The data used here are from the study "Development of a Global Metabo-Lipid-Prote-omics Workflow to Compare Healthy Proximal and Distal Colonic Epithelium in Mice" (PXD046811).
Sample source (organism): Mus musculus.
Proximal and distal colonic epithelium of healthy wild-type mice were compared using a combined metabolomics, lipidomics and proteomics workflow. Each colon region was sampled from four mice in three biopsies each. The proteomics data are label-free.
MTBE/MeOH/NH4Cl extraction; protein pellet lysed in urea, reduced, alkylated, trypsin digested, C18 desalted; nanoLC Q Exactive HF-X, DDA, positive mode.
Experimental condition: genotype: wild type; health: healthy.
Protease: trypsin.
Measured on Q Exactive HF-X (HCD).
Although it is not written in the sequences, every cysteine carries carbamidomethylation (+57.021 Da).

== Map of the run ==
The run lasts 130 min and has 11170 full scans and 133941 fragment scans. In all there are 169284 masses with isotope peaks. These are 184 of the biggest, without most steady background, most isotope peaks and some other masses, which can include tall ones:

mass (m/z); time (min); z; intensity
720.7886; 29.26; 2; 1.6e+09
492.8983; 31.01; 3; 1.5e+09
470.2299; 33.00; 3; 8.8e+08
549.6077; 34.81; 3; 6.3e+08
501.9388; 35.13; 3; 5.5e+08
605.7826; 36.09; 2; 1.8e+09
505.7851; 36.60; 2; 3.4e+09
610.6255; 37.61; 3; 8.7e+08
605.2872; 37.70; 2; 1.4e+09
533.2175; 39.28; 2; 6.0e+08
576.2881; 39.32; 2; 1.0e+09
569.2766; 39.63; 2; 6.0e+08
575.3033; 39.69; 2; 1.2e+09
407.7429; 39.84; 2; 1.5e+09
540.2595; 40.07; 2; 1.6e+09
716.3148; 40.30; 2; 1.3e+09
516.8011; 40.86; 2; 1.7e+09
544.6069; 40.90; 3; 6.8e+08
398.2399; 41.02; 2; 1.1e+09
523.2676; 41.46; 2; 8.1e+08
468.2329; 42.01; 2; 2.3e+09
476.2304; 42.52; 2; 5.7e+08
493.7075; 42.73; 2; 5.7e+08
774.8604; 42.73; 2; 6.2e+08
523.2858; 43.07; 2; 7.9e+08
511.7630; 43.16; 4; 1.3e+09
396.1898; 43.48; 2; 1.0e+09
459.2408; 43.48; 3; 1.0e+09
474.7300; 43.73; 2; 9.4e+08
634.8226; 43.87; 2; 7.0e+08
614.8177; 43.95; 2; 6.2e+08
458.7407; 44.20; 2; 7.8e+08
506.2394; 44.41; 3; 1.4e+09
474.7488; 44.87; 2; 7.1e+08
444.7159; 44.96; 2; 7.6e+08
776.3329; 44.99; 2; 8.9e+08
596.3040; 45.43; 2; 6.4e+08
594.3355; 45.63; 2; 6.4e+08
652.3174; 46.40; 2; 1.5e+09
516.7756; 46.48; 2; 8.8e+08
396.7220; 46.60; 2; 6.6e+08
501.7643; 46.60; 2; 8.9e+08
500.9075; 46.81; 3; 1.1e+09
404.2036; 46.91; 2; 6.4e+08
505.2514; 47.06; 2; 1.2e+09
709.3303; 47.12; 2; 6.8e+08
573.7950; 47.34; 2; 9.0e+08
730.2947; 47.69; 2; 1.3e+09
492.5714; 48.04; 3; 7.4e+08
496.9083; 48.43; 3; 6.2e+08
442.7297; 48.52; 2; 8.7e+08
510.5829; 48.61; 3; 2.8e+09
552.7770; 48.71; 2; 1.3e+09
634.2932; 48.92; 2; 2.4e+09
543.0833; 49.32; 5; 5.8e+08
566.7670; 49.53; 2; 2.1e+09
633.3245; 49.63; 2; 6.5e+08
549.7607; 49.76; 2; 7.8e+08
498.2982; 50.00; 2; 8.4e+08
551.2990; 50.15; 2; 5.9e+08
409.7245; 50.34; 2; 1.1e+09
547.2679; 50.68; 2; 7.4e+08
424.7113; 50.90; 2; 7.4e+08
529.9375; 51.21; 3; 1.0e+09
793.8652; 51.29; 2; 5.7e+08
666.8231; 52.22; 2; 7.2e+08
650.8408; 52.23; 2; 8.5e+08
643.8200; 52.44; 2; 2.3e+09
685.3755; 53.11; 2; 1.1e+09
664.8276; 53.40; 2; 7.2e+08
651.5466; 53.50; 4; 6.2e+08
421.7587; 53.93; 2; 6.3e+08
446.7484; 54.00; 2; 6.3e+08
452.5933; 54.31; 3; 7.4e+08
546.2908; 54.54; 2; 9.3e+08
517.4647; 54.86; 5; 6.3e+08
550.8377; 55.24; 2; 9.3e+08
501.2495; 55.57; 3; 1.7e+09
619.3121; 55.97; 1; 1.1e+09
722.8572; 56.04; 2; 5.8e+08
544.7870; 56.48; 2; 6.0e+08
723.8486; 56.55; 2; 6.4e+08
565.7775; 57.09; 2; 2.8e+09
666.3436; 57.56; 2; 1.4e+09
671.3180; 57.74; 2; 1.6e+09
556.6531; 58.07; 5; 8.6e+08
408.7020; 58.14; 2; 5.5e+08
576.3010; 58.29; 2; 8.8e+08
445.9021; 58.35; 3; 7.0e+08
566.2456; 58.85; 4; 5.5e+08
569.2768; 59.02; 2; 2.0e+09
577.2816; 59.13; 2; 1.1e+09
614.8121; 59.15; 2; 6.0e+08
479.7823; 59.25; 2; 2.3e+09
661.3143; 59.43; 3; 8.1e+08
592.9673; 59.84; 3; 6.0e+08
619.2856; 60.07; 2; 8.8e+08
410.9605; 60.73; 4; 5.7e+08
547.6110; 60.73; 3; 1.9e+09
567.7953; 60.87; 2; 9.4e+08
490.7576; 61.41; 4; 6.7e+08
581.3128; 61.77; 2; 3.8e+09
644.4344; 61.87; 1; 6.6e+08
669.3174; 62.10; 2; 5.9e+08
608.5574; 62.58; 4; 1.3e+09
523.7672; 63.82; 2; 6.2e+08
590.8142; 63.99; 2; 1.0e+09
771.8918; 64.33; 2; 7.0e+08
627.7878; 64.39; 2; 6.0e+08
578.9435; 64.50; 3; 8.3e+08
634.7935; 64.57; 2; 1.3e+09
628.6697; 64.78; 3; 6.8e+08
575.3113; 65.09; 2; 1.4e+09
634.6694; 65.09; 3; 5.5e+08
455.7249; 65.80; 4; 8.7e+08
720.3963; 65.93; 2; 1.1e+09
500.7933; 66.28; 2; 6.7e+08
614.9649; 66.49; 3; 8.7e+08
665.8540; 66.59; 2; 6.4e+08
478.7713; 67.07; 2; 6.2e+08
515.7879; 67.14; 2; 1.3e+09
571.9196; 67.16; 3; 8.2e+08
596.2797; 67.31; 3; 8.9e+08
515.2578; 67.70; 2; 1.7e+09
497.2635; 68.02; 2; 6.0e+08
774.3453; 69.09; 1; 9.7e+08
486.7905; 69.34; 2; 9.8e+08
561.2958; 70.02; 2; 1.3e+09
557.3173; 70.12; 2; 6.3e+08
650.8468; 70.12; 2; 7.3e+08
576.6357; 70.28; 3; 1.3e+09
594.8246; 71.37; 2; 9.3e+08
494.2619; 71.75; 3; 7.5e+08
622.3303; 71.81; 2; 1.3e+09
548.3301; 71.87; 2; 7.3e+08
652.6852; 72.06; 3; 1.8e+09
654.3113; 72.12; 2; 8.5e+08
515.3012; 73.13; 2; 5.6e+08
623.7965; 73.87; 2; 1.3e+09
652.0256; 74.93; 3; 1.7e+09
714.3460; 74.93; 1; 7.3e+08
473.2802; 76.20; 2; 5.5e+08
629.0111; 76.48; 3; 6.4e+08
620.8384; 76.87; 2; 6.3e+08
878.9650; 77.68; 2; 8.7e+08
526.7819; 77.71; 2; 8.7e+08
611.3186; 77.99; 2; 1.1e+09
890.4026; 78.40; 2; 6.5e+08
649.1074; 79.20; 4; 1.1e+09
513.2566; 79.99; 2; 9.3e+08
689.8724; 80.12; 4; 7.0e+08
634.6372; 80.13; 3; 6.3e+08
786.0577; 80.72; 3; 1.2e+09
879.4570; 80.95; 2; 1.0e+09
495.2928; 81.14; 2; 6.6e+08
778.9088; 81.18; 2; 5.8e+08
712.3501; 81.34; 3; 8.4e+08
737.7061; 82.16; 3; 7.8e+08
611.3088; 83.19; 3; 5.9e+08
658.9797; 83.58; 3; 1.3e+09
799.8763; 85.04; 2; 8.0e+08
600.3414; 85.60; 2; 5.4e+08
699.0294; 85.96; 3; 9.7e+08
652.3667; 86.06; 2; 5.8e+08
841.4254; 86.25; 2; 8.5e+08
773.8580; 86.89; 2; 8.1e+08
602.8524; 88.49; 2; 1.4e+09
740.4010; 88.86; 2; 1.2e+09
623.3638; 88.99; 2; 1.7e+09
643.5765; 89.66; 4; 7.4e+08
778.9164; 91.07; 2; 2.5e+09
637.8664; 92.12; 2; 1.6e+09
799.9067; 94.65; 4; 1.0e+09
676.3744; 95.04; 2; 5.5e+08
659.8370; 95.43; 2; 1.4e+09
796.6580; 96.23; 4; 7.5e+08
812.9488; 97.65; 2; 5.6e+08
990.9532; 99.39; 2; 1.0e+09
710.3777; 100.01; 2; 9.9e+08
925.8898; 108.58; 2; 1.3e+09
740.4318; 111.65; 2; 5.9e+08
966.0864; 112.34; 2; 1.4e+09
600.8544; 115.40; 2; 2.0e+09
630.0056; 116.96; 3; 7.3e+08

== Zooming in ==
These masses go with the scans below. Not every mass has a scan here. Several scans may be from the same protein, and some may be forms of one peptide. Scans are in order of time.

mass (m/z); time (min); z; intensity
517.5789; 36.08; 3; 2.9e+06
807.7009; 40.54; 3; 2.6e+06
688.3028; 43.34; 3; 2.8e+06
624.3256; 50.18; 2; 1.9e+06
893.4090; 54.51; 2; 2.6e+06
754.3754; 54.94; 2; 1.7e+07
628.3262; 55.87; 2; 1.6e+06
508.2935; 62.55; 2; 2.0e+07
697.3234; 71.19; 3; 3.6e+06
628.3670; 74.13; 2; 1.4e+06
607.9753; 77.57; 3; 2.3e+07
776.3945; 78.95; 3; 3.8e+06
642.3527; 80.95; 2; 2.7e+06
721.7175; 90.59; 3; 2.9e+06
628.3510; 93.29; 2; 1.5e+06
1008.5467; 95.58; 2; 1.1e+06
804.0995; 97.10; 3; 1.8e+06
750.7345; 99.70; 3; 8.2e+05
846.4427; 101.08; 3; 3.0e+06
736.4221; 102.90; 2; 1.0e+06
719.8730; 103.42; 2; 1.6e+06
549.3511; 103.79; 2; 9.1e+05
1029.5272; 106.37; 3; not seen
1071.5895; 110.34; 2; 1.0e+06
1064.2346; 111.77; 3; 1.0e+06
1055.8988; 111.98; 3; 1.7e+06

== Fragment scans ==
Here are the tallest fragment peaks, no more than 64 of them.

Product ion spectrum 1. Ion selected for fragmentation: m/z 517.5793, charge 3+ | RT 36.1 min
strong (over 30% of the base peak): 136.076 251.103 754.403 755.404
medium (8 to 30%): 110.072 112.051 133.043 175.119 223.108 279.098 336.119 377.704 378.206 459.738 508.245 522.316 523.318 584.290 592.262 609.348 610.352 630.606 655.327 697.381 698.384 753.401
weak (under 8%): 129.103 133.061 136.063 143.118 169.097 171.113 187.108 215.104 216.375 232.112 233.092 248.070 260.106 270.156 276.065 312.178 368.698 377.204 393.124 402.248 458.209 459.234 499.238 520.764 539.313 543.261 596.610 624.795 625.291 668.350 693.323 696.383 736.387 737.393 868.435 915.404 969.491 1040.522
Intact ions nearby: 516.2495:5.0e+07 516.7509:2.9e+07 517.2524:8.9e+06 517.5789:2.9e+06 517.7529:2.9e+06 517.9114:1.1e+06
What each peak is: 175.119 is y(1) +R; 312.178 is y(2) +H; 584.290 is y(5) +GSQ; 655.327 is y(6) +A; 754.403 is y(7) +V; 377.704 is y(7) 2+; 868.435 is y(8) +N; 969.491 is y(9) +T; 1040.522 is y(10) +A; 520.764 is y(10) 2+; 251.103 is b(2) +YS; 736.387 is y(7)-H2O; 368.698 is y(7)-H2O 2+; 233.092 is b(2)-H2O; 393.124 is b(3)-H2O; 223.108 is a(2); 143.118 is int VA-CO; 171.113 is int VA; 232.112 is int CV-CO; 248.070 is int SC; 260.106 is int CV; 110.072 is H immonium; 133.043 is C(cam) immonium; 136.076 is Y immonium; 378.206 is y(7) 2+ isotope; 737.393 is y(7)-H2O isotope; 755.404 is y(7) isotope
Top candidate: YSCVATNVAGSQHR at M+1 (99%)
Source protein: Hemicentin-2 (Hmcn2, A2AJ76)

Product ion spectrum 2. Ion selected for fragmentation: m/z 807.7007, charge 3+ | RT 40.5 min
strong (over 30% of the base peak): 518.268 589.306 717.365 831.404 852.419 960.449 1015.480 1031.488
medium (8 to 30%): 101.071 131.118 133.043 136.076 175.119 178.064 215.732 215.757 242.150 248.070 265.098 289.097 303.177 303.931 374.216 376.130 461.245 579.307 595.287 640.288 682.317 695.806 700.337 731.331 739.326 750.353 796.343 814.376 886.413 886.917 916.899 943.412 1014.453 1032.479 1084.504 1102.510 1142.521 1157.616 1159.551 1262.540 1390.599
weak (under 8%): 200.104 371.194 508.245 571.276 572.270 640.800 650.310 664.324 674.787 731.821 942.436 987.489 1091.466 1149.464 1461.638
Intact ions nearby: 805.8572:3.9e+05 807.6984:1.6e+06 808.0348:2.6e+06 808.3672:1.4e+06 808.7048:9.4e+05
What each peak is: 175.119 is y(1) +R; 303.177 is y(2) +Q; 374.216 is y(3) +A; 461.245 is y(4) +S; 518.268 is y(5) +G; 589.306 is y(6) +A; 717.365 is y(7) +Q; 831.404 is y(8) +N; 960.449 is y(9) +E; 1031.488 is y(10) +A; 1159.551 is y(11) +Q; 242.150 is b(2) +IQ; 371.194 is b(3) +E; 595.287 is b(5) +SH; 682.317 is b(6) +S; 739.326 is b(7) +G; 852.419 is b(8) +L; 1015.480 is b(9) +Y; 508.245 is b(9) 2+; 1102.510 is b(10) +S; 1262.540 is b(11) +C; 1390.599 is b(12) +Q; 695.806 is b(12) 2+; 1461.638 is b(13) +A; 731.331 is b(13) 2+; 916.899 is b(16) 2+ +ENQ; 572.270 is y(6)-NH3; 700.337 is y(7)-NH3; 814.376 is y(8)-NH3; 942.436 is y(9)-H2O; 943.412 is y(9)-NH3; 1014.453 is y(10)-NH3; 1142.521 is y(11)-NH3; 571.276 is y(11)-H2O 2+; 1084.504 is b(10)-H2O; 987.489 is a(9); 200.104 is int QA; 248.070 is int SC; 289.097 is int CQ; 376.130 is int SCQ; 101.071 is Q immonium; 133.043 is C(cam) immonium; 136.076 is Y immonium
Top candidate: IQESHSGLYSCQAENQAGSAQR (99%)
Source protein: Hemicentin-2 (Hmcn2, A2AJ76)

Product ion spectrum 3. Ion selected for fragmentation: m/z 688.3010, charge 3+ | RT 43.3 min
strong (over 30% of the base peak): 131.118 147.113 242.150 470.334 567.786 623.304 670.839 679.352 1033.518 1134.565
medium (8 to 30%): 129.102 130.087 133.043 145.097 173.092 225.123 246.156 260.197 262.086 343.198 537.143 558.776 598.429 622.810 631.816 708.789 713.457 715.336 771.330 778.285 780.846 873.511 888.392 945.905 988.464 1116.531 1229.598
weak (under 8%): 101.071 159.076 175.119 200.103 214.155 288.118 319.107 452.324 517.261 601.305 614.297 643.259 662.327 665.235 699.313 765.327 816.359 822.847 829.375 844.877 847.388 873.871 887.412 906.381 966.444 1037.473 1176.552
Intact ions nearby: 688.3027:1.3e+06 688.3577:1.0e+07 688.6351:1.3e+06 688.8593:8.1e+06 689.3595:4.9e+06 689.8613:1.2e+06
What each peak is: 175.119 is y(1) +R; 246.156 is y(2) +A; 715.336 is y(7); 829.375 is y(8) +N; 966.444 is y(9) +H; 1037.473 is y(10) +A; 699.313 is y(13) 2+ +TCV; 780.846 is y(14) 2+ +Y; 816.359 is y(15) 2+ +A; 844.877 is y(16) 2+ +G; 888.392 is y(17) 2+ +S; 945.905 is y(18) 2+ +D; 173.092 is b(2) +TA; 288.118 is b(3) +D; 145.097 is a(2); 133.043 is C(cam) immonium
Top candidate: TADSGAYTCVAHNPAGEDAR (90%)
Source protein: Hemicentin-2 (Hmcn2, A2AJ76)
Probably mixed in: LQTCCDKPLLK/2 at m/z 688.36, with 147.113 is y(1); 242.150 is b(2); 260.197 is y(2); 343.198 is b(3); 470.334 is y(4); 598.429 is y(5); 713.457 is y(6); 778.285 is b(6); 906.381 is b(7); 1033.518 is y(8); 1134.565 is y(9); 1229.598 is b(10)

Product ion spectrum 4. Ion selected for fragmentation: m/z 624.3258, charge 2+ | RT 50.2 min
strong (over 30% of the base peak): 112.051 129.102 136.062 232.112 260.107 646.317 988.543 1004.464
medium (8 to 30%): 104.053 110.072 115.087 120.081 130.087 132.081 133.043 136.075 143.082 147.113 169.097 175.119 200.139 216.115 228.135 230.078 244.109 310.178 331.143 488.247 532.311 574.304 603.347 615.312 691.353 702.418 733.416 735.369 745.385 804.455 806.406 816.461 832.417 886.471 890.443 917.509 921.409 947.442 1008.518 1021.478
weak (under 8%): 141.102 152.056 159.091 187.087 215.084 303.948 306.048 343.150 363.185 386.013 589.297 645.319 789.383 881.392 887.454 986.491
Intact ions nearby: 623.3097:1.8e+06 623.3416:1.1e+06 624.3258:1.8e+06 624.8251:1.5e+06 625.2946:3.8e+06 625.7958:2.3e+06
What each peak is: 147.113 is y(1) +K; 532.311 is y(6); 603.347 is y(7) +A; 702.418 is y(8) +V; 816.461 is y(9) +N; 917.509 is y(10) +T; 988.543 is y(11) +A; 260.107 is b(2) +CV; 331.143 is b(3) +A; 129.102 is y(1)-H2O; 130.087 is y(1)-NH3; 133.043 is a(1); 232.112 is a(2); 228.135 is int VAG
Top candidate: CVATNVAGSAGLK (99%)
Source protein: Hemicentin-2 (Hmcn2, A2AJ76)

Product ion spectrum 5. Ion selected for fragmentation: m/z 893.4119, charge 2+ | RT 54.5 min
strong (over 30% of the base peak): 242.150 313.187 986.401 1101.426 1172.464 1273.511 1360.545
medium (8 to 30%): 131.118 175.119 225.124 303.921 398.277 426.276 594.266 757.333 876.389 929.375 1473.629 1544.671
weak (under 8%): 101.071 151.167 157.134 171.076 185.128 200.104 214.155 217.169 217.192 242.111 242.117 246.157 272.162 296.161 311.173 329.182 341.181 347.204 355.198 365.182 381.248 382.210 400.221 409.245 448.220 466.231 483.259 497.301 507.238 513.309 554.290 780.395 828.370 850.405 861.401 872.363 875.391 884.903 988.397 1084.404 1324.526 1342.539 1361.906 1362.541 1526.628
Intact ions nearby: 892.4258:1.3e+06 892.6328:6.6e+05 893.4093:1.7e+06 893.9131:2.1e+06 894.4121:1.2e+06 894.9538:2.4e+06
What each peak is: 175.119 is y(1) +R; 246.157 is y(2) +A; 347.204 is y(3) +T; 507.238 is y(4) +C; 594.266 is y(5) +S; 757.333 is y(6) +Y; 872.363 is y(7) +D; 929.375 is y(8) +G; 986.401 is y(9) +G; 1101.426 is y(10) +D; 1172.464 is y(11) +A; 1273.511 is y(12) +T; 1360.545 is y(13) +S; 1473.629 is y(14) +L; 1544.671 is y(15) +A; 242.150 is b(2) +LQ; 313.187 is b(3) +A; 426.276 is b(4) +L; 513.309 is b(5) +S; 1084.404 is y(10)-NH3; 1342.539 is y(13)-H2O; 225.124 is b(2)-NH3; 296.161 is b(3)-NH3; 409.245 is b(4)-NH3; 214.155 is a(2); 398.277 is a(4); 884.903 is prec-NH3 2+; 157.134 is int AL-CO; 185.128 is int AL; 200.104 is int QA; 272.162 is int ALS; 400.221 is int QALS; 101.071 is Q immonium
Top candidate: LQALSTADGGDYSCTAR (99%)
Source protein: Hemicentin-2 (Hmcn2, A2AJ76)

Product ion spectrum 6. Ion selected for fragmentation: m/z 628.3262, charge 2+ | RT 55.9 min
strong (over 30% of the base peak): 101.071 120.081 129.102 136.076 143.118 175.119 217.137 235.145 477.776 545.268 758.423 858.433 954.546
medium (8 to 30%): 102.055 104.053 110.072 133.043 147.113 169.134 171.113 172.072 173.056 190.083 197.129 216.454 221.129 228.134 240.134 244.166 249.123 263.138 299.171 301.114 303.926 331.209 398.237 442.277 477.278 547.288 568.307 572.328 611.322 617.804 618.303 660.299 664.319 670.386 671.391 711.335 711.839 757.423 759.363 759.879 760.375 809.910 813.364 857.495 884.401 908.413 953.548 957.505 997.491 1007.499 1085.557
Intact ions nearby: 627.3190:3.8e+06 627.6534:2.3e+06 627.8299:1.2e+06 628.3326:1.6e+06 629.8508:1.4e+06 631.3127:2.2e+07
What each peak is: 175.119 is y(1) +R; 442.277 is y(4) +PGL; 670.386 is y(6) +VE; 757.423 is y(7) +S; 953.548 is y(9) +PV; 477.278 is y(9) 2+; 173.056 is b(2) +DG; 301.114 is b(3) +Q; 101.071 is Q immonium; 102.055 is E immonium; 477.776 is y(9) 2+ isotope; 671.391 is y(6) isotope; 758.423 is y(7) isotope; 954.546 is y(9) isotope
Top candidate: DGQPVSVEPGLR at M+2 (65%); alternatively other (35%)
Source protein: Hemicentin-2 (Hmcn2, A2AJ76), if the peptide is right

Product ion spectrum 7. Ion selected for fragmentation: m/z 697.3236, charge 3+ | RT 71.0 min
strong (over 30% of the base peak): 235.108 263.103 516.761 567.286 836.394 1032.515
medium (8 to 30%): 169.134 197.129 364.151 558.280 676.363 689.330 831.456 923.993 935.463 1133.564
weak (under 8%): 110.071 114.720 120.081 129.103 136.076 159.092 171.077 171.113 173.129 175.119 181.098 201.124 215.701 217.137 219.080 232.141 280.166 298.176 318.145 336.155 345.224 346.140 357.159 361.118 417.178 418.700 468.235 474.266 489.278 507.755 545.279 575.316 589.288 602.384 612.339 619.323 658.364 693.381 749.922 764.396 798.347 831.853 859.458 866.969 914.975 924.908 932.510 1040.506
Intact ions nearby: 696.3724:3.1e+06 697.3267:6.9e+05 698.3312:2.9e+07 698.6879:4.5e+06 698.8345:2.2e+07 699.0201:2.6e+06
What each peak is: 175.119 is y(1) +R; 232.141 is y(2) +G; 545.279 is y(5) +NQA; 658.364 is y(6) +I; 924.908 is y(16) 2+; 110.071 is H immonium; 136.076 is Y immonium; 159.092 is W immonium
Top candidate: AAVWDAGHYTCEAINQAGR (90%)
Source protein: Hemicentin-2 (Hmcn2, A2AJ76)

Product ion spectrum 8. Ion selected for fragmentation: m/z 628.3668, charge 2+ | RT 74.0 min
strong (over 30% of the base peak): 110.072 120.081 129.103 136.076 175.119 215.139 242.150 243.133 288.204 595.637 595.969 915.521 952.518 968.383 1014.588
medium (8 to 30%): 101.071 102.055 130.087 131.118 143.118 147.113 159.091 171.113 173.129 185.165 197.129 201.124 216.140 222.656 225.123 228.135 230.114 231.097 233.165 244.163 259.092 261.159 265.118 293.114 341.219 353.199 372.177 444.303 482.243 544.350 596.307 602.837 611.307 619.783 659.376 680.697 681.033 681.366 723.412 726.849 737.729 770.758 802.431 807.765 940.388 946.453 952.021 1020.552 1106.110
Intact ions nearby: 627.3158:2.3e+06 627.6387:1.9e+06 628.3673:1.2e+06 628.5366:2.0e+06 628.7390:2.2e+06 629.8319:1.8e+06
What each peak is: 147.113 is y(1) +K; 544.350 is y(5); 802.431 is y(7) +EE; 915.521 is y(8) +L; 1014.588 is y(9) +V; 242.150 is b(2) +LQ; 341.219 is b(3) +V; 129.103 is y(1)-H2O; 130.087 is y(1)-NH3; 225.123 is b(2)-NH3; 101.071 is Q immonium; 102.055 is E immonium
Top candidate: LQVLEEGQVLK (99%)
Source protein: Hemicentin-2 (Hmcn2, A2AJ76)

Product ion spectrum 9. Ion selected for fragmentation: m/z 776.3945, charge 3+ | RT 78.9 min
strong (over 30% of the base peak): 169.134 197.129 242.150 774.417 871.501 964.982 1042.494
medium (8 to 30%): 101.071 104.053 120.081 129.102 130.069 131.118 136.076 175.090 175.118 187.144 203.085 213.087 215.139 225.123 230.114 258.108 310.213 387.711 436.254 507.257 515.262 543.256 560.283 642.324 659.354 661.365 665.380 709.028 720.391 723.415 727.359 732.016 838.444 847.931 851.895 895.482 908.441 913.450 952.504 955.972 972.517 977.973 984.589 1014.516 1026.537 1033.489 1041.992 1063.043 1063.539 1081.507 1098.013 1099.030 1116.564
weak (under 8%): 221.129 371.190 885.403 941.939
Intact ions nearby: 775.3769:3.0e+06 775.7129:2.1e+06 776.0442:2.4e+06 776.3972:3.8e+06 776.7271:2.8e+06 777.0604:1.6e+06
What each peak is: 507.257 is y(4); 774.417 is y(7) +PAV; 387.711 is y(7) 2+; 972.517 is y(9) +PT; 1116.564 is y(11) +GS; 851.895 is y(16) 2+; 908.441 is y(17) 2+ +L; 964.982 is y(18) 2+ +I; 1014.516 is y(19) 2+ +V; 1063.043 is y(20) 2+ +P; 709.028 is y(20) 3+; 203.085 is b(2) +MA; 129.102 is y(1)-H2O; 659.354 is y(6)-H2O; 955.972 is y(18)-H2O 2+; 175.090 is a(2); 310.213 is int PVI; 104.053 is M immonium; 1063.539 is y(20) 2+ isotope
Top candidate: MAPVILTCHSTGSPTPAVSWSK (90%)
Source protein: Hemicentin-2 (Hmcn2, A2AJ76)

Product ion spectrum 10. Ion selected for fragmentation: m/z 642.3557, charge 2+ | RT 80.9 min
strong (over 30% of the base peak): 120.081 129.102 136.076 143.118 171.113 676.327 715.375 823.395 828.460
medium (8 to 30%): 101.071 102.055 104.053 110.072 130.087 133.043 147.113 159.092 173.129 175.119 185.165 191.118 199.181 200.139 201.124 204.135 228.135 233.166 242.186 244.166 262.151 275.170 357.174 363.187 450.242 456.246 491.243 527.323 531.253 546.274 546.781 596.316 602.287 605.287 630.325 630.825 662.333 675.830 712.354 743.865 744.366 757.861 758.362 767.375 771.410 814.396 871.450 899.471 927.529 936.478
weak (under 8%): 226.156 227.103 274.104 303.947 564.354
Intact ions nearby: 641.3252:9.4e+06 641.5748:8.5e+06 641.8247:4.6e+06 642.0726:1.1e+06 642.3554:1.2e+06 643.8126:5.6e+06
What each peak is: 175.119 is y(1) +R; 262.151 is y(2) +S; 531.253 is y(5) +PGD; 602.287 is y(6) +A; 715.375 is y(7) +L; 828.460 is y(8) +I; 927.529 is y(9) +V; 228.135 is b(3) +GGL; 357.174 is b(4) +E; 456.246 is b(5) +V; 200.139 is a(3); 102.055 is E immonium
Top candidate: GGLEVILAPGDSR (90%)
Source protein: Hemicentin-2 (Hmcn2, A2AJ76)

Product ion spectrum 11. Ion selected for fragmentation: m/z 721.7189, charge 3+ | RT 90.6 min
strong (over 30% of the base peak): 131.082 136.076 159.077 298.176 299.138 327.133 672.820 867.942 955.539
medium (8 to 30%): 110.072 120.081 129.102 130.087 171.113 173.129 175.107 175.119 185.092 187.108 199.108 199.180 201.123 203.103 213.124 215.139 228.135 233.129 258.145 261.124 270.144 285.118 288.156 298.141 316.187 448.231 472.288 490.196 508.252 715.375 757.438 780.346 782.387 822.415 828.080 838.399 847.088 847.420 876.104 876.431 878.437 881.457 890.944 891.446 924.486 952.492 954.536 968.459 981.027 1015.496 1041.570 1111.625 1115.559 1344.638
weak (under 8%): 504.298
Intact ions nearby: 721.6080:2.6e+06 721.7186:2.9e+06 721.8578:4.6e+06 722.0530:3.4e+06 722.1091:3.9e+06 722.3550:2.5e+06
What each peak is: 175.119 is y(1) +R; 448.231 is y(3) +SW; 757.438 is y(6) +PLV; 955.539 is y(8) +PT; 1111.625 is y(10) +GV; 867.942 is y(15) 2+; 924.486 is y(16) 2+ +L; 981.027 is y(17) 2+ +L; 203.103 is b(2) +TT; 316.187 is b(3) +L; 185.092 is b(2)-H2O; 298.176 is b(3)-H2O; 175.107 is a(2); 110.072 is H immonium
Top candidate: TTLLPCQTHGVPTPLVSWR (90%)
Source protein: Hemicentin-2 (Hmcn2, A2AJ76)
Probably mixed in: YYYAVYDMVVR/2 at m/z 721.34, with 327.133 is b(2); 490.196 is b(3); 504.298 is y(4); 782.387 is y(6); 881.457 is y(7); 952.492 is y(8); 1115.559 is y(9)

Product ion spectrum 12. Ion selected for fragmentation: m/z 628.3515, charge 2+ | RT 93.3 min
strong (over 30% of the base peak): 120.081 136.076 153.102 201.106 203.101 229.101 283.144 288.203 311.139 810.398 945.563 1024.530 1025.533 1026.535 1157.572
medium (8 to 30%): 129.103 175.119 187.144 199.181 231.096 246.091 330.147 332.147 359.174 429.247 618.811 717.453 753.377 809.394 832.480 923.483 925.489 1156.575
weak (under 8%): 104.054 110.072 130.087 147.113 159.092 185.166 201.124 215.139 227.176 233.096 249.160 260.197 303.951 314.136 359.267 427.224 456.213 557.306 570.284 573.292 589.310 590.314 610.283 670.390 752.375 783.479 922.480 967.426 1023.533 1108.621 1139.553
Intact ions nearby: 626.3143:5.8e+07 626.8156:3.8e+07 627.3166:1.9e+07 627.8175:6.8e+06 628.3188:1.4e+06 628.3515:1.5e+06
What each peak is: 147.113 is y(1) +K; 260.197 is y(2) +L; 359.267 is y(3) +V; 717.453 is y(7); 832.480 is y(8) +D; 945.563 is y(9) +L; 1108.621 is y(10) +Y; 311.139 is b(2) +FY; 129.103 is y(1)-H2O; 130.087 is y(1)-NH3; 283.144 is a(2); 120.081 is F immonium; 136.076 is Y immonium
Top candidate: FYLDGSTLVLK (99%)
Source protein: Hemicentin-2 (Hmcn2, A2AJ76)

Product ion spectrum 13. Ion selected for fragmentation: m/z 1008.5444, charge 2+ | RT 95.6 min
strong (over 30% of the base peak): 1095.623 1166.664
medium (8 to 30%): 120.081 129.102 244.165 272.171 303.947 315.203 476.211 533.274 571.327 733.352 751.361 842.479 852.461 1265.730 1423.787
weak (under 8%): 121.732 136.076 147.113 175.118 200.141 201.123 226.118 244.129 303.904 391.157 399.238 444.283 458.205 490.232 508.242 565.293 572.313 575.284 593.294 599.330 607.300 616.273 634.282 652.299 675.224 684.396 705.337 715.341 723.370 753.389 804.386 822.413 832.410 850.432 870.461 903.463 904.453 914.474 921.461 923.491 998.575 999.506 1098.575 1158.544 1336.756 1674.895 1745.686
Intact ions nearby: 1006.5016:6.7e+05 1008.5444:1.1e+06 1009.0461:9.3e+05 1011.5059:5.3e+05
What each peak is: 147.113 is y(1) +K; 244.165 is y(2) +P; 315.203 is y(3) +A; 533.274 is y(5) +SM; 842.479 is y(8) +PLV; 998.575 is y(10) +GV; 1095.623 is y(11) +P; 1166.664 is y(12) +A; 1265.730 is y(13) +V; 1336.756 is y(14) +A; 1423.787 is y(15) +S; 244.129 is b(3) +VSG; 593.294 is b(6) +VSY; 751.361 is b(8) +SA; 850.432 is b(9) +V; 921.461 is b(10) +A; 129.102 is y(1)-H2O; 226.118 is b(3)-H2O; 575.284 is b(6)-H2O; 733.352 is b(8)-H2O; 832.410 is b(9)-H2O; 903.463 is b(10)-H2O; 723.370 is a(8); 136.076 is Y immonium
Top candidate: VSGVSYSAVAPGVPLVSMAPK (99%)
Source protein: Hemicentin-2 (Hmcn2, A2AJ76)

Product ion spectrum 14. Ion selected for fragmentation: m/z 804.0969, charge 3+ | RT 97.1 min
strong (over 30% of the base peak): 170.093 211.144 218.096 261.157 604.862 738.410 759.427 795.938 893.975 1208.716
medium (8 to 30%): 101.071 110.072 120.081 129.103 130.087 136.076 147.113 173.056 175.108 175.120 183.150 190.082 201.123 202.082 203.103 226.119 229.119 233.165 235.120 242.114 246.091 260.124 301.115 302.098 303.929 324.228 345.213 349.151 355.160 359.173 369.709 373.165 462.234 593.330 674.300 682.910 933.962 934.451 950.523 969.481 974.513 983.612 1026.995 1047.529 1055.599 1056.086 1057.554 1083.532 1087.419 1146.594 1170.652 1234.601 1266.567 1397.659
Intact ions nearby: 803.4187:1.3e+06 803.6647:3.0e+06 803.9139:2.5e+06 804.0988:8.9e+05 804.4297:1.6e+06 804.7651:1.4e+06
What each peak is: 175.120 is y(1) +R; 1057.554 is y(9); 1170.652 is y(10) +L; 759.427 is y(13) 2+ +PHI; 893.975 is y(16) 2+ +PGD; 950.523 is y(17) 2+ +L; 1055.599 is y(19) 2+ +PI; 173.056 is b(2) +DG; 301.115 is b(3) +Q; 101.071 is Q immonium; 110.072 is H immonium
Top candidate: DGQPILPGDPHILLQEDGQVLR (90%)
Source protein: Hemicentin-2 (Hmcn2, A2AJ76)
Probably mixed in: SNFLVLCYLHDVK/2 at m/z 804.42, with 147.113 is y(1); 202.082 is b(2); 349.151 is b(3); 462.234 is b(4); 934.451 is y(7); 1047.529 is y(8); 1146.594 is y(9)

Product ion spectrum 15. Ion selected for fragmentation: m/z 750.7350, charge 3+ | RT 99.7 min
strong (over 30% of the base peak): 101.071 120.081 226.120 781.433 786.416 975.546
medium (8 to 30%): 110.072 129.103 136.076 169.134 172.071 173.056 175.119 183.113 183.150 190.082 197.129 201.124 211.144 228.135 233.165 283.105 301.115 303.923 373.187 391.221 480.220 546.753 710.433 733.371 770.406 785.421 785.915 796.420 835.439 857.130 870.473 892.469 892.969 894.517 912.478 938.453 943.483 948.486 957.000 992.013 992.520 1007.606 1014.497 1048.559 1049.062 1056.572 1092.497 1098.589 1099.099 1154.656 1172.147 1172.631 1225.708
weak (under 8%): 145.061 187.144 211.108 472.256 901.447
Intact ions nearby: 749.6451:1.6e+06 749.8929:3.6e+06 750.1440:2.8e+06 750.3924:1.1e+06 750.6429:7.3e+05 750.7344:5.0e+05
What each peak is: 175.119 is y(1) +R; 781.433 is y(7); 391.221 is y(7) 2+; 894.517 is y(8) +L; 1007.606 is y(9) +L; 1225.708 is y(11) +AF; 870.473 is y(16) 2+; 975.546 is y(18) 2+ +PL; 173.056 is b(2) +DG; 301.115 is b(3) +Q; 283.105 is b(3)-H2O; 145.061 is a(2); 101.071 is Q immonium; 110.072 is H immonium; 120.081 is F immonium
Top candidate: DGQPLSLGQEAFLLPGTHTLR (99%)
Source protein: Hemicentin-2 (Hmcn2, A2AJ76)

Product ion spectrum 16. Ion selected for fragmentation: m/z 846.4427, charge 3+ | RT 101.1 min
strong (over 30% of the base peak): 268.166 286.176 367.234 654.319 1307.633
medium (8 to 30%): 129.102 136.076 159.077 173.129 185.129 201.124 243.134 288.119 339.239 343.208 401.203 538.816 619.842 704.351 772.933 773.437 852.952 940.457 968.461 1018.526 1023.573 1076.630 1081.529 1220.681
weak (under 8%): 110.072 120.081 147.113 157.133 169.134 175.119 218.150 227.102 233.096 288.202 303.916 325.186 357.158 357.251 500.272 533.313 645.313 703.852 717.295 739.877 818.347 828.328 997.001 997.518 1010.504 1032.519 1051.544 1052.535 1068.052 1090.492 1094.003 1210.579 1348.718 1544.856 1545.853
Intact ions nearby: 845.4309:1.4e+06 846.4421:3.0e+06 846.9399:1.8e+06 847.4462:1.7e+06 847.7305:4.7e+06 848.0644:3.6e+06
What each peak is: 147.113 is y(1) +K; 533.313 is y(4) +SWL; 1076.630 is y(9); 538.816 is y(9) 2+; 1220.681 is y(11) +GS; 1544.856 is y(14) +PVQ; 772.933 is y(14) 2+; 852.952 is y(15) 2+ +C; 1018.526 is y(18) 2+ +TMV; 1068.052 is y(19) 2+ +V; 159.077 is b(2) +TG; 288.119 is b(3) +E; 401.203 is b(4) +L; 500.272 is b(5) +V; 129.102 is y(1)-H2O; 325.186 is int PVQ; 357.158 is int VCP; 110.072 is H immonium; 773.437 is y(14) 2+ isotope; 1545.853 is y(14) isotope
Top candidate: TGELVTMVCPVQGSPPIHVSWLK at M+2 (99%)
Source protein: Hemicentin-2 (Hmcn2, A2AJ76)

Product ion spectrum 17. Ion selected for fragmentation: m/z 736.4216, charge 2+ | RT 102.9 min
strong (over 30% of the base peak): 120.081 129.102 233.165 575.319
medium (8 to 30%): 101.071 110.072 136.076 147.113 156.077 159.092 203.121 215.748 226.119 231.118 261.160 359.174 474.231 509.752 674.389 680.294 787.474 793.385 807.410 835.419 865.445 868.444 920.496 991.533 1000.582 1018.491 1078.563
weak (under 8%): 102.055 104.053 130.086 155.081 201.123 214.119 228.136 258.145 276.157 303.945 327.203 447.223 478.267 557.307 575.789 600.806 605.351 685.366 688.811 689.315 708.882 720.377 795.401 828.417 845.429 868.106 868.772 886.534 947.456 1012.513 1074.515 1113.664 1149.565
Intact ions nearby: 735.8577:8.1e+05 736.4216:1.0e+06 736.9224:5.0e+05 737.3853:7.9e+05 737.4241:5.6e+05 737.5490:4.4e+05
What each peak is: 147.113 is y(1) +K; 478.267 is y(4) +PSF; 575.319 is y(5) +P; 674.389 is y(6) +V; 787.474 is y(7) +L; 886.534 is y(8) +V; 1000.582 is y(9) +N; 1113.664 is y(10) +L; 231.118 is b(2) +MV; 359.174 is b(3) +Q; 685.366 is b(6) +LNV; 129.102 is y(1)-H2O; 130.086 is y(1)-NH3; 557.307 is y(5)-H2O; 203.121 is a(2); 327.203 is int LNV; 101.071 is Q immonium; 104.053 is M immonium; 120.081 is F immonium
Top candidate: MVQLNVLVPPSFK (99%)
Source protein: Hemicentin-2 (Hmcn2, A2AJ76)

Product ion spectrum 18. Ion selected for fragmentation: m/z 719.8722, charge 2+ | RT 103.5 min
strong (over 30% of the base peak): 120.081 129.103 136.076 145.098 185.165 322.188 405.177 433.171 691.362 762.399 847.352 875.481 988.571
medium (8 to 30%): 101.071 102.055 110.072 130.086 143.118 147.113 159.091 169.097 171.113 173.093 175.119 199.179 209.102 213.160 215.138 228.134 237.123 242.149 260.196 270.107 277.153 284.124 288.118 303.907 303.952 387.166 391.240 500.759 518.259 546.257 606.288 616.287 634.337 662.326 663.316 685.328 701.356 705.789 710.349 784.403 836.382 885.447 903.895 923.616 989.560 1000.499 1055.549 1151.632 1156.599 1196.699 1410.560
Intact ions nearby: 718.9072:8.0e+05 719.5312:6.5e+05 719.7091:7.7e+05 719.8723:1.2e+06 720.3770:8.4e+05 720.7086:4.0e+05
What each peak is: 147.113 is y(1) +K; 260.196 is y(2) +L; 391.240 is y(3) +M; 634.337 is y(5) +GW; 691.362 is y(6) +G; 762.399 is y(7) +A; 875.481 is y(8) +L; 988.571 is y(9) +L; 1151.632 is y(10) +Y; 288.118 is b(3) +EGT; 129.103 is y(1)-H2O; 130.086 is y(1)-NH3; 270.107 is b(3)-H2O; 433.171 is b(4)-H2O; 546.257 is b(5)-H2O; 102.055 is a(1); 242.149 is int LAG; 136.076 is Y immonium; 159.091 is W immonium
Top candidate: EGTYLLAGGWMLK (99%)
Source protein: Hemicentin-2 (Hmcn2, A2AJ76)
Probably mixed in: VALTGLTVAEYFR/2 at m/z 720.40, with 171.113 is b(2); 175.119 is y(1); 322.188 is y(2); 685.328 is y(5); 784.403 is y(6); 885.447 is y(7); 1055.549 is y(9); 1156.599 is y(10)

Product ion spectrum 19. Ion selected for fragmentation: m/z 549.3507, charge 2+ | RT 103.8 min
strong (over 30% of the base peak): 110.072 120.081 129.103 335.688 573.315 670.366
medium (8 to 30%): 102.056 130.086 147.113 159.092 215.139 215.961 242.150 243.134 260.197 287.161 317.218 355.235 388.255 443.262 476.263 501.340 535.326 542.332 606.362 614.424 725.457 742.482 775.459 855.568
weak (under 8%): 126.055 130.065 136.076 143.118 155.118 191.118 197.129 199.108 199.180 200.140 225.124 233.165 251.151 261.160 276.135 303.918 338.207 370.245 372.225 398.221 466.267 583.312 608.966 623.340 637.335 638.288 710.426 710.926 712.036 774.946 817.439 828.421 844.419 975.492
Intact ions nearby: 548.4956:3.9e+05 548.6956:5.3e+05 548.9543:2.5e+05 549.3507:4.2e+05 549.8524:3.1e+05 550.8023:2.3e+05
What each peak is: 147.113 is y(1) +K; 260.197 is y(2) +L; 388.255 is y(3) +Q; 501.340 is y(4) +L; 614.424 is y(5) +L; 742.482 is y(6) +Q; 855.568 is y(7) +L; 243.134 is b(2) +EL; 129.103 is y(1)-H2O; 130.086 is y(1)-NH3; 370.245 is y(3)-H2O; 725.457 is y(6)-NH3; 225.124 is b(2)-H2O; 338.207 is b(3)-H2O; 466.267 is b(4)-H2O; 102.056 is a(1); 215.139 is a(2); 355.235 is int LLQ
Top candidate: ELLQLLQLK (99%)
Source protein: Hemicentin-2 (Hmcn2, A2AJ76)
Probably mixed in: KATAAVIFLHGLGDTGHGWAEAFAGIK/5 at m/z 548.50, with 200.140 is b(2); 317.218 is y(3); 372.225 is b(4); 443.262 is b(5); 535.326 is y(5); 542.332 is b(6); 606.362 is y(6)

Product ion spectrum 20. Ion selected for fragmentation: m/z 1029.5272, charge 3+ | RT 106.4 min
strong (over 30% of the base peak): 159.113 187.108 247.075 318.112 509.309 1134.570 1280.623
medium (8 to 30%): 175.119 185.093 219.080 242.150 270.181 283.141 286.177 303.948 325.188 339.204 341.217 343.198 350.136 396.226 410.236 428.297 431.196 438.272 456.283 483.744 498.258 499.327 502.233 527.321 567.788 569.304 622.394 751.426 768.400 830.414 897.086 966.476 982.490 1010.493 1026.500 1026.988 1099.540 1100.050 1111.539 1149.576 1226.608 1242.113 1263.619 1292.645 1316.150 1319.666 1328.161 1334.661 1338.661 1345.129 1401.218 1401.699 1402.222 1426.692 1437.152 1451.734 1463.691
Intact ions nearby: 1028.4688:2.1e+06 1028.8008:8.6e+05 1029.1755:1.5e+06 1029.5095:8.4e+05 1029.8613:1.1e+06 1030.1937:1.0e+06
What each peak is: 175.119 is y(1) +R; 498.258 is y(3) +WH; 966.476 is y(7); 483.744 is y(7) 2+; 1134.570 is y(9) +PA; 567.788 is y(9) 2+; 1263.619 is y(10) +E; 1334.661 is y(11) +A; 1463.691 is y(12) +E; 1280.623 is y(22) 2+; 1316.150 is y(23) 2+ +A; 187.108 is b(2) +SV; 286.177 is b(3) +V; 343.198 is b(4) +G; 456.283 is b(5) +L; 527.321 is b(6) +A; 325.188 is b(4)-H2O; 438.272 is b(5)-H2O; 509.309 is b(6)-H2O; 159.113 is a(2); 499.327 is a(6); 242.150 is int QL; 270.181 is int VGL; 283.141 is int PGQ; 339.204 is int GLAP; 341.217 is int VGLA; 396.226 is int PGQL; 622.394 is int PGQLIL
Top candidate: SVVGLAPGQLILECSVEAEPAPEIEWHR (90%)
Source protein: Hemicentin-2 (Hmcn2, A2AJ76)

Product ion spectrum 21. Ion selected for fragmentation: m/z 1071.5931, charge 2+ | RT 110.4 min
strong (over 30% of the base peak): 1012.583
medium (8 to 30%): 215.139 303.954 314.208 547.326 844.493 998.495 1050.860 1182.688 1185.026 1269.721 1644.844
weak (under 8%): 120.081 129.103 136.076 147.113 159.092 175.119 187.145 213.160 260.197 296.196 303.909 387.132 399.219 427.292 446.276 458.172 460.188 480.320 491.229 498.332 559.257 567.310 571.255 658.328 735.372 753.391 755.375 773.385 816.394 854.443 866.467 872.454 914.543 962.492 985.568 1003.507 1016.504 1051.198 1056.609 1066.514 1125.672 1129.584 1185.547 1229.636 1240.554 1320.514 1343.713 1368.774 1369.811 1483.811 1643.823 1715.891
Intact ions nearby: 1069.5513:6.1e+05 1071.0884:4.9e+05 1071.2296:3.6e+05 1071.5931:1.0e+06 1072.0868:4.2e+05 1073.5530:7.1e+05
What each peak is: 147.113 is y(1) +K; 260.197 is y(2) +L; 446.276 is y(3) +W; 547.326 is y(4) +T; 844.493 is y(7) +PTV; 1012.583 is y(9) +PA; 1125.672 is y(10) +I; 1182.688 is y(11) +G; 1269.721 is y(12) +S; 1483.811 is y(14) +DV; 215.139 is b(2) +TL; 314.208 is b(3) +V; 427.292 is b(4) +L; 498.332 is b(5) +A; 773.385 is b(7) +CD; 872.454 is b(8) +V; 1016.504 is b(10) +SG; 1129.584 is b(11) +I; 129.103 is y(1)-H2O; 296.196 is b(3)-H2O; 480.320 is b(5)-H2O; 755.375 is b(7)-H2O; 854.443 is b(8)-H2O; 998.495 is b(10)-H2O; 187.145 is a(2); 213.160 is int LV; 460.188 is int LACD; 159.092 is W immonium
Top candidate: TLVLACDVSGIPAPTVTWLK at M+1 (99%)
Source protein: Hemicentin-2 (Hmcn2, A2AJ76)

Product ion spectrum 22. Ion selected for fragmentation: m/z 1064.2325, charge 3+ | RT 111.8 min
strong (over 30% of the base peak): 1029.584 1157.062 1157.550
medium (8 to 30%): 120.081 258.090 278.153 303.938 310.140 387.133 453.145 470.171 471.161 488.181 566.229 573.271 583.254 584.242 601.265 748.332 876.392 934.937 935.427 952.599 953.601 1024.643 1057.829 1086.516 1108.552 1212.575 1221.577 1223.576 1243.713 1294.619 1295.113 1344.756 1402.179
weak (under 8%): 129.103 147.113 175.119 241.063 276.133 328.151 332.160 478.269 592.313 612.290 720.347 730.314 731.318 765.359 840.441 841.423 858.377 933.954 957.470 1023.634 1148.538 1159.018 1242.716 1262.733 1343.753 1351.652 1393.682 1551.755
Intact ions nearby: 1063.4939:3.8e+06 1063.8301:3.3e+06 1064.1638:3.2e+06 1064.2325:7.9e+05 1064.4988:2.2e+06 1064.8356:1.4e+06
What each peak is: 175.119 is y(1) +R; 1029.584 is y(8); 1243.713 is y(10) +TL; 840.441 is b(7); 1262.733 is b(11); 120.081 is F immonium
Top candidate: IHGYLQQPLLVSCSVYSTLPFQLQLQR at M+2 (40%); alternatively IHGYLQQ(deam)PLLVSCSVYSTLPFQLQLQR at M+1 (10%); alternatively IHGYLQ(deam)QPLLVSCSVYSTLPFQLQLQR at M+1 (10%); alternatively other (40%)
The 1 Da shift has two readings: isotope or deamidation.
Source protein: Hemicentin-2 (Hmcn2, A2AJ76), if the peptide is right

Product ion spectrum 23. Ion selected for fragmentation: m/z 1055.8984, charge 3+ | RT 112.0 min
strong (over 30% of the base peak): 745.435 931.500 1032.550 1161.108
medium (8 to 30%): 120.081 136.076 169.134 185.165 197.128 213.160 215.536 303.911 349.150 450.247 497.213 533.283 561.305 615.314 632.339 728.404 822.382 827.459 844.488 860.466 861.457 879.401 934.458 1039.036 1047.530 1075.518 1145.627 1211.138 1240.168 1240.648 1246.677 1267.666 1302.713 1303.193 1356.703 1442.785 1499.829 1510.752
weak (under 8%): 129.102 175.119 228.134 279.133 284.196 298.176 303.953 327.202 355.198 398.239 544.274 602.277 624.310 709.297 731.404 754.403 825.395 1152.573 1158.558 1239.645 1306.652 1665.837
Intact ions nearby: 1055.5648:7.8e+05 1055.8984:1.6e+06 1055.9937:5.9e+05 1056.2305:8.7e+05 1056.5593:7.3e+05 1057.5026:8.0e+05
What each peak is: 175.119 is y(1) +R; 450.247 is y(3) +FQ; 860.466 is y(7); 931.500 is y(8) +A; 1032.550 is y(9) +T; 1145.627 is y(10) +L; 1246.677 is y(11) +T; 1442.785 is y(13) +PV; 1499.829 is y(14) +G; 1039.036 is y(19) 2+; 1161.108 is y(21) 2+ +PF; 1302.713 is y(24) 2+ +ALV; 213.160 is b(2) +VI; 284.196 is b(3) +A; 398.239 is b(4) +N; 561.305 is b(5) +Y; 632.339 is b(6) +A; 745.435 is b(7) +L; 844.488 is b(8) +V; 1665.837 is b(15); 1152.573 is y(21)-NH3 2+; 544.274 is b(5)-NH3; 615.314 is b(6)-NH3; 728.404 is b(7)-NH3; 827.459 is b(8)-NH3; 185.165 is a(2); 169.134 is int VP-CO; 197.128 is int VP; 298.176 is int PVT; 349.150 is int ANY; 355.198 is int GPVT; 497.213 is int PFHD; 709.297 is int PFHDPD; 120.081 is F immonium; 136.076 is Y immonium
Top candidate: VIANYALVPFHDPDIGPVTLTADPVVFQR at M+1 (99%)
Source protein: Hemicentin-2 (Hmcn2, A2AJ76)

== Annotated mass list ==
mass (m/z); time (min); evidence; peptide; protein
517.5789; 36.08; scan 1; YSCVATNVAGSQHR at M+1; Hmcn2
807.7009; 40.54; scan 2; IQESHSGLYSCQAENQAGSAQR; Hmcn2
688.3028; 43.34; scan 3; TADSGAYTCVAHNPAGEDAR; Hmcn2
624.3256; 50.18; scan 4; CVATNVAGSAGLK; Hmcn2
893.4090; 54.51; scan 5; LQALSTADGGDYSCTAR; Hmcn2
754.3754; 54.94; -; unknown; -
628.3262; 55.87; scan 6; DGQPVSVEPGLR at M+2 (uncertain); Hmcn2, if the peptide is right
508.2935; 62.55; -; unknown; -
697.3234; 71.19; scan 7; AAVWDAGHYTCEAINQAGR; Hmcn2
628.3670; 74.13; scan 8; LQVLEEGQVLK; Hmcn2
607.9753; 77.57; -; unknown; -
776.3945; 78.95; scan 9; MAPVILTCHSTGSPTPAVSWSK; Hmcn2
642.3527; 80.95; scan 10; GGLEVILAPGDSR; Hmcn2
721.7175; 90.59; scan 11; TTLLPCQTHGVPTPLVSWR; Hmcn2
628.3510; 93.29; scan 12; FYLDGSTLVLK; Hmcn2
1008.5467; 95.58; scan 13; VSGVSYSAVAPGVPLVSMAPK; Hmcn2
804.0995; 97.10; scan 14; DGQPILPGDPHILLQEDGQVLR; Hmcn2
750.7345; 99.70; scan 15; DGQPLSLGQEAFLLPGTHTLR; Hmcn2
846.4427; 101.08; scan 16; TGELVTMVCPVQGSPPIHVSWLK at M+2; Hmcn2
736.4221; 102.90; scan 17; MVQLNVLVPPSFK; Hmcn2
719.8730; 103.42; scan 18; EGTYLLAGGWMLK; Hmcn2
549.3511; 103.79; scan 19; ELLQLLQLK; Hmcn2
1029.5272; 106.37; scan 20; SVVGLAPGQLILECSVEAEPAPEIEWHR; Hmcn2
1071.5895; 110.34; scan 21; TLVLACDVSGIPAPTVTWLK at M+1; Hmcn2
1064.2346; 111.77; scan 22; IHGYLQQPLLVSCSVYSTLPFQLQLQR at M+2 (only a guess); Hmcn2, if the peptide is right
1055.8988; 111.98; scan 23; VIANYALVPFHDPDIGPVTLTADPVVFQR at M+1; Hmcn2

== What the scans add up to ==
- Scans 1, 2, 3, 4, 5, 7, 8, 9, 10, 11, 12, 13, 14, 15, 16, 17, 18, 19, 20, 21 and 23: 21 peptides of Hemicentin-2 (Hmcn2, A2AJ76). These scans cover residues 75-103, 153-161, 416-436, 735-747, 950-963, 1411-1432, 1480-1501, 1990-2002, 2165-2183, 2431-2443, 2926-2936, 3008-3028, 3054-3066, 3175-3194, 3302-3312, 3316-3335, 3361-3383, 3624-3651, 3673-3689, 3723-3741 and 3905-3926 of its 5100 residues. Scans 6 and 22 may belong here too.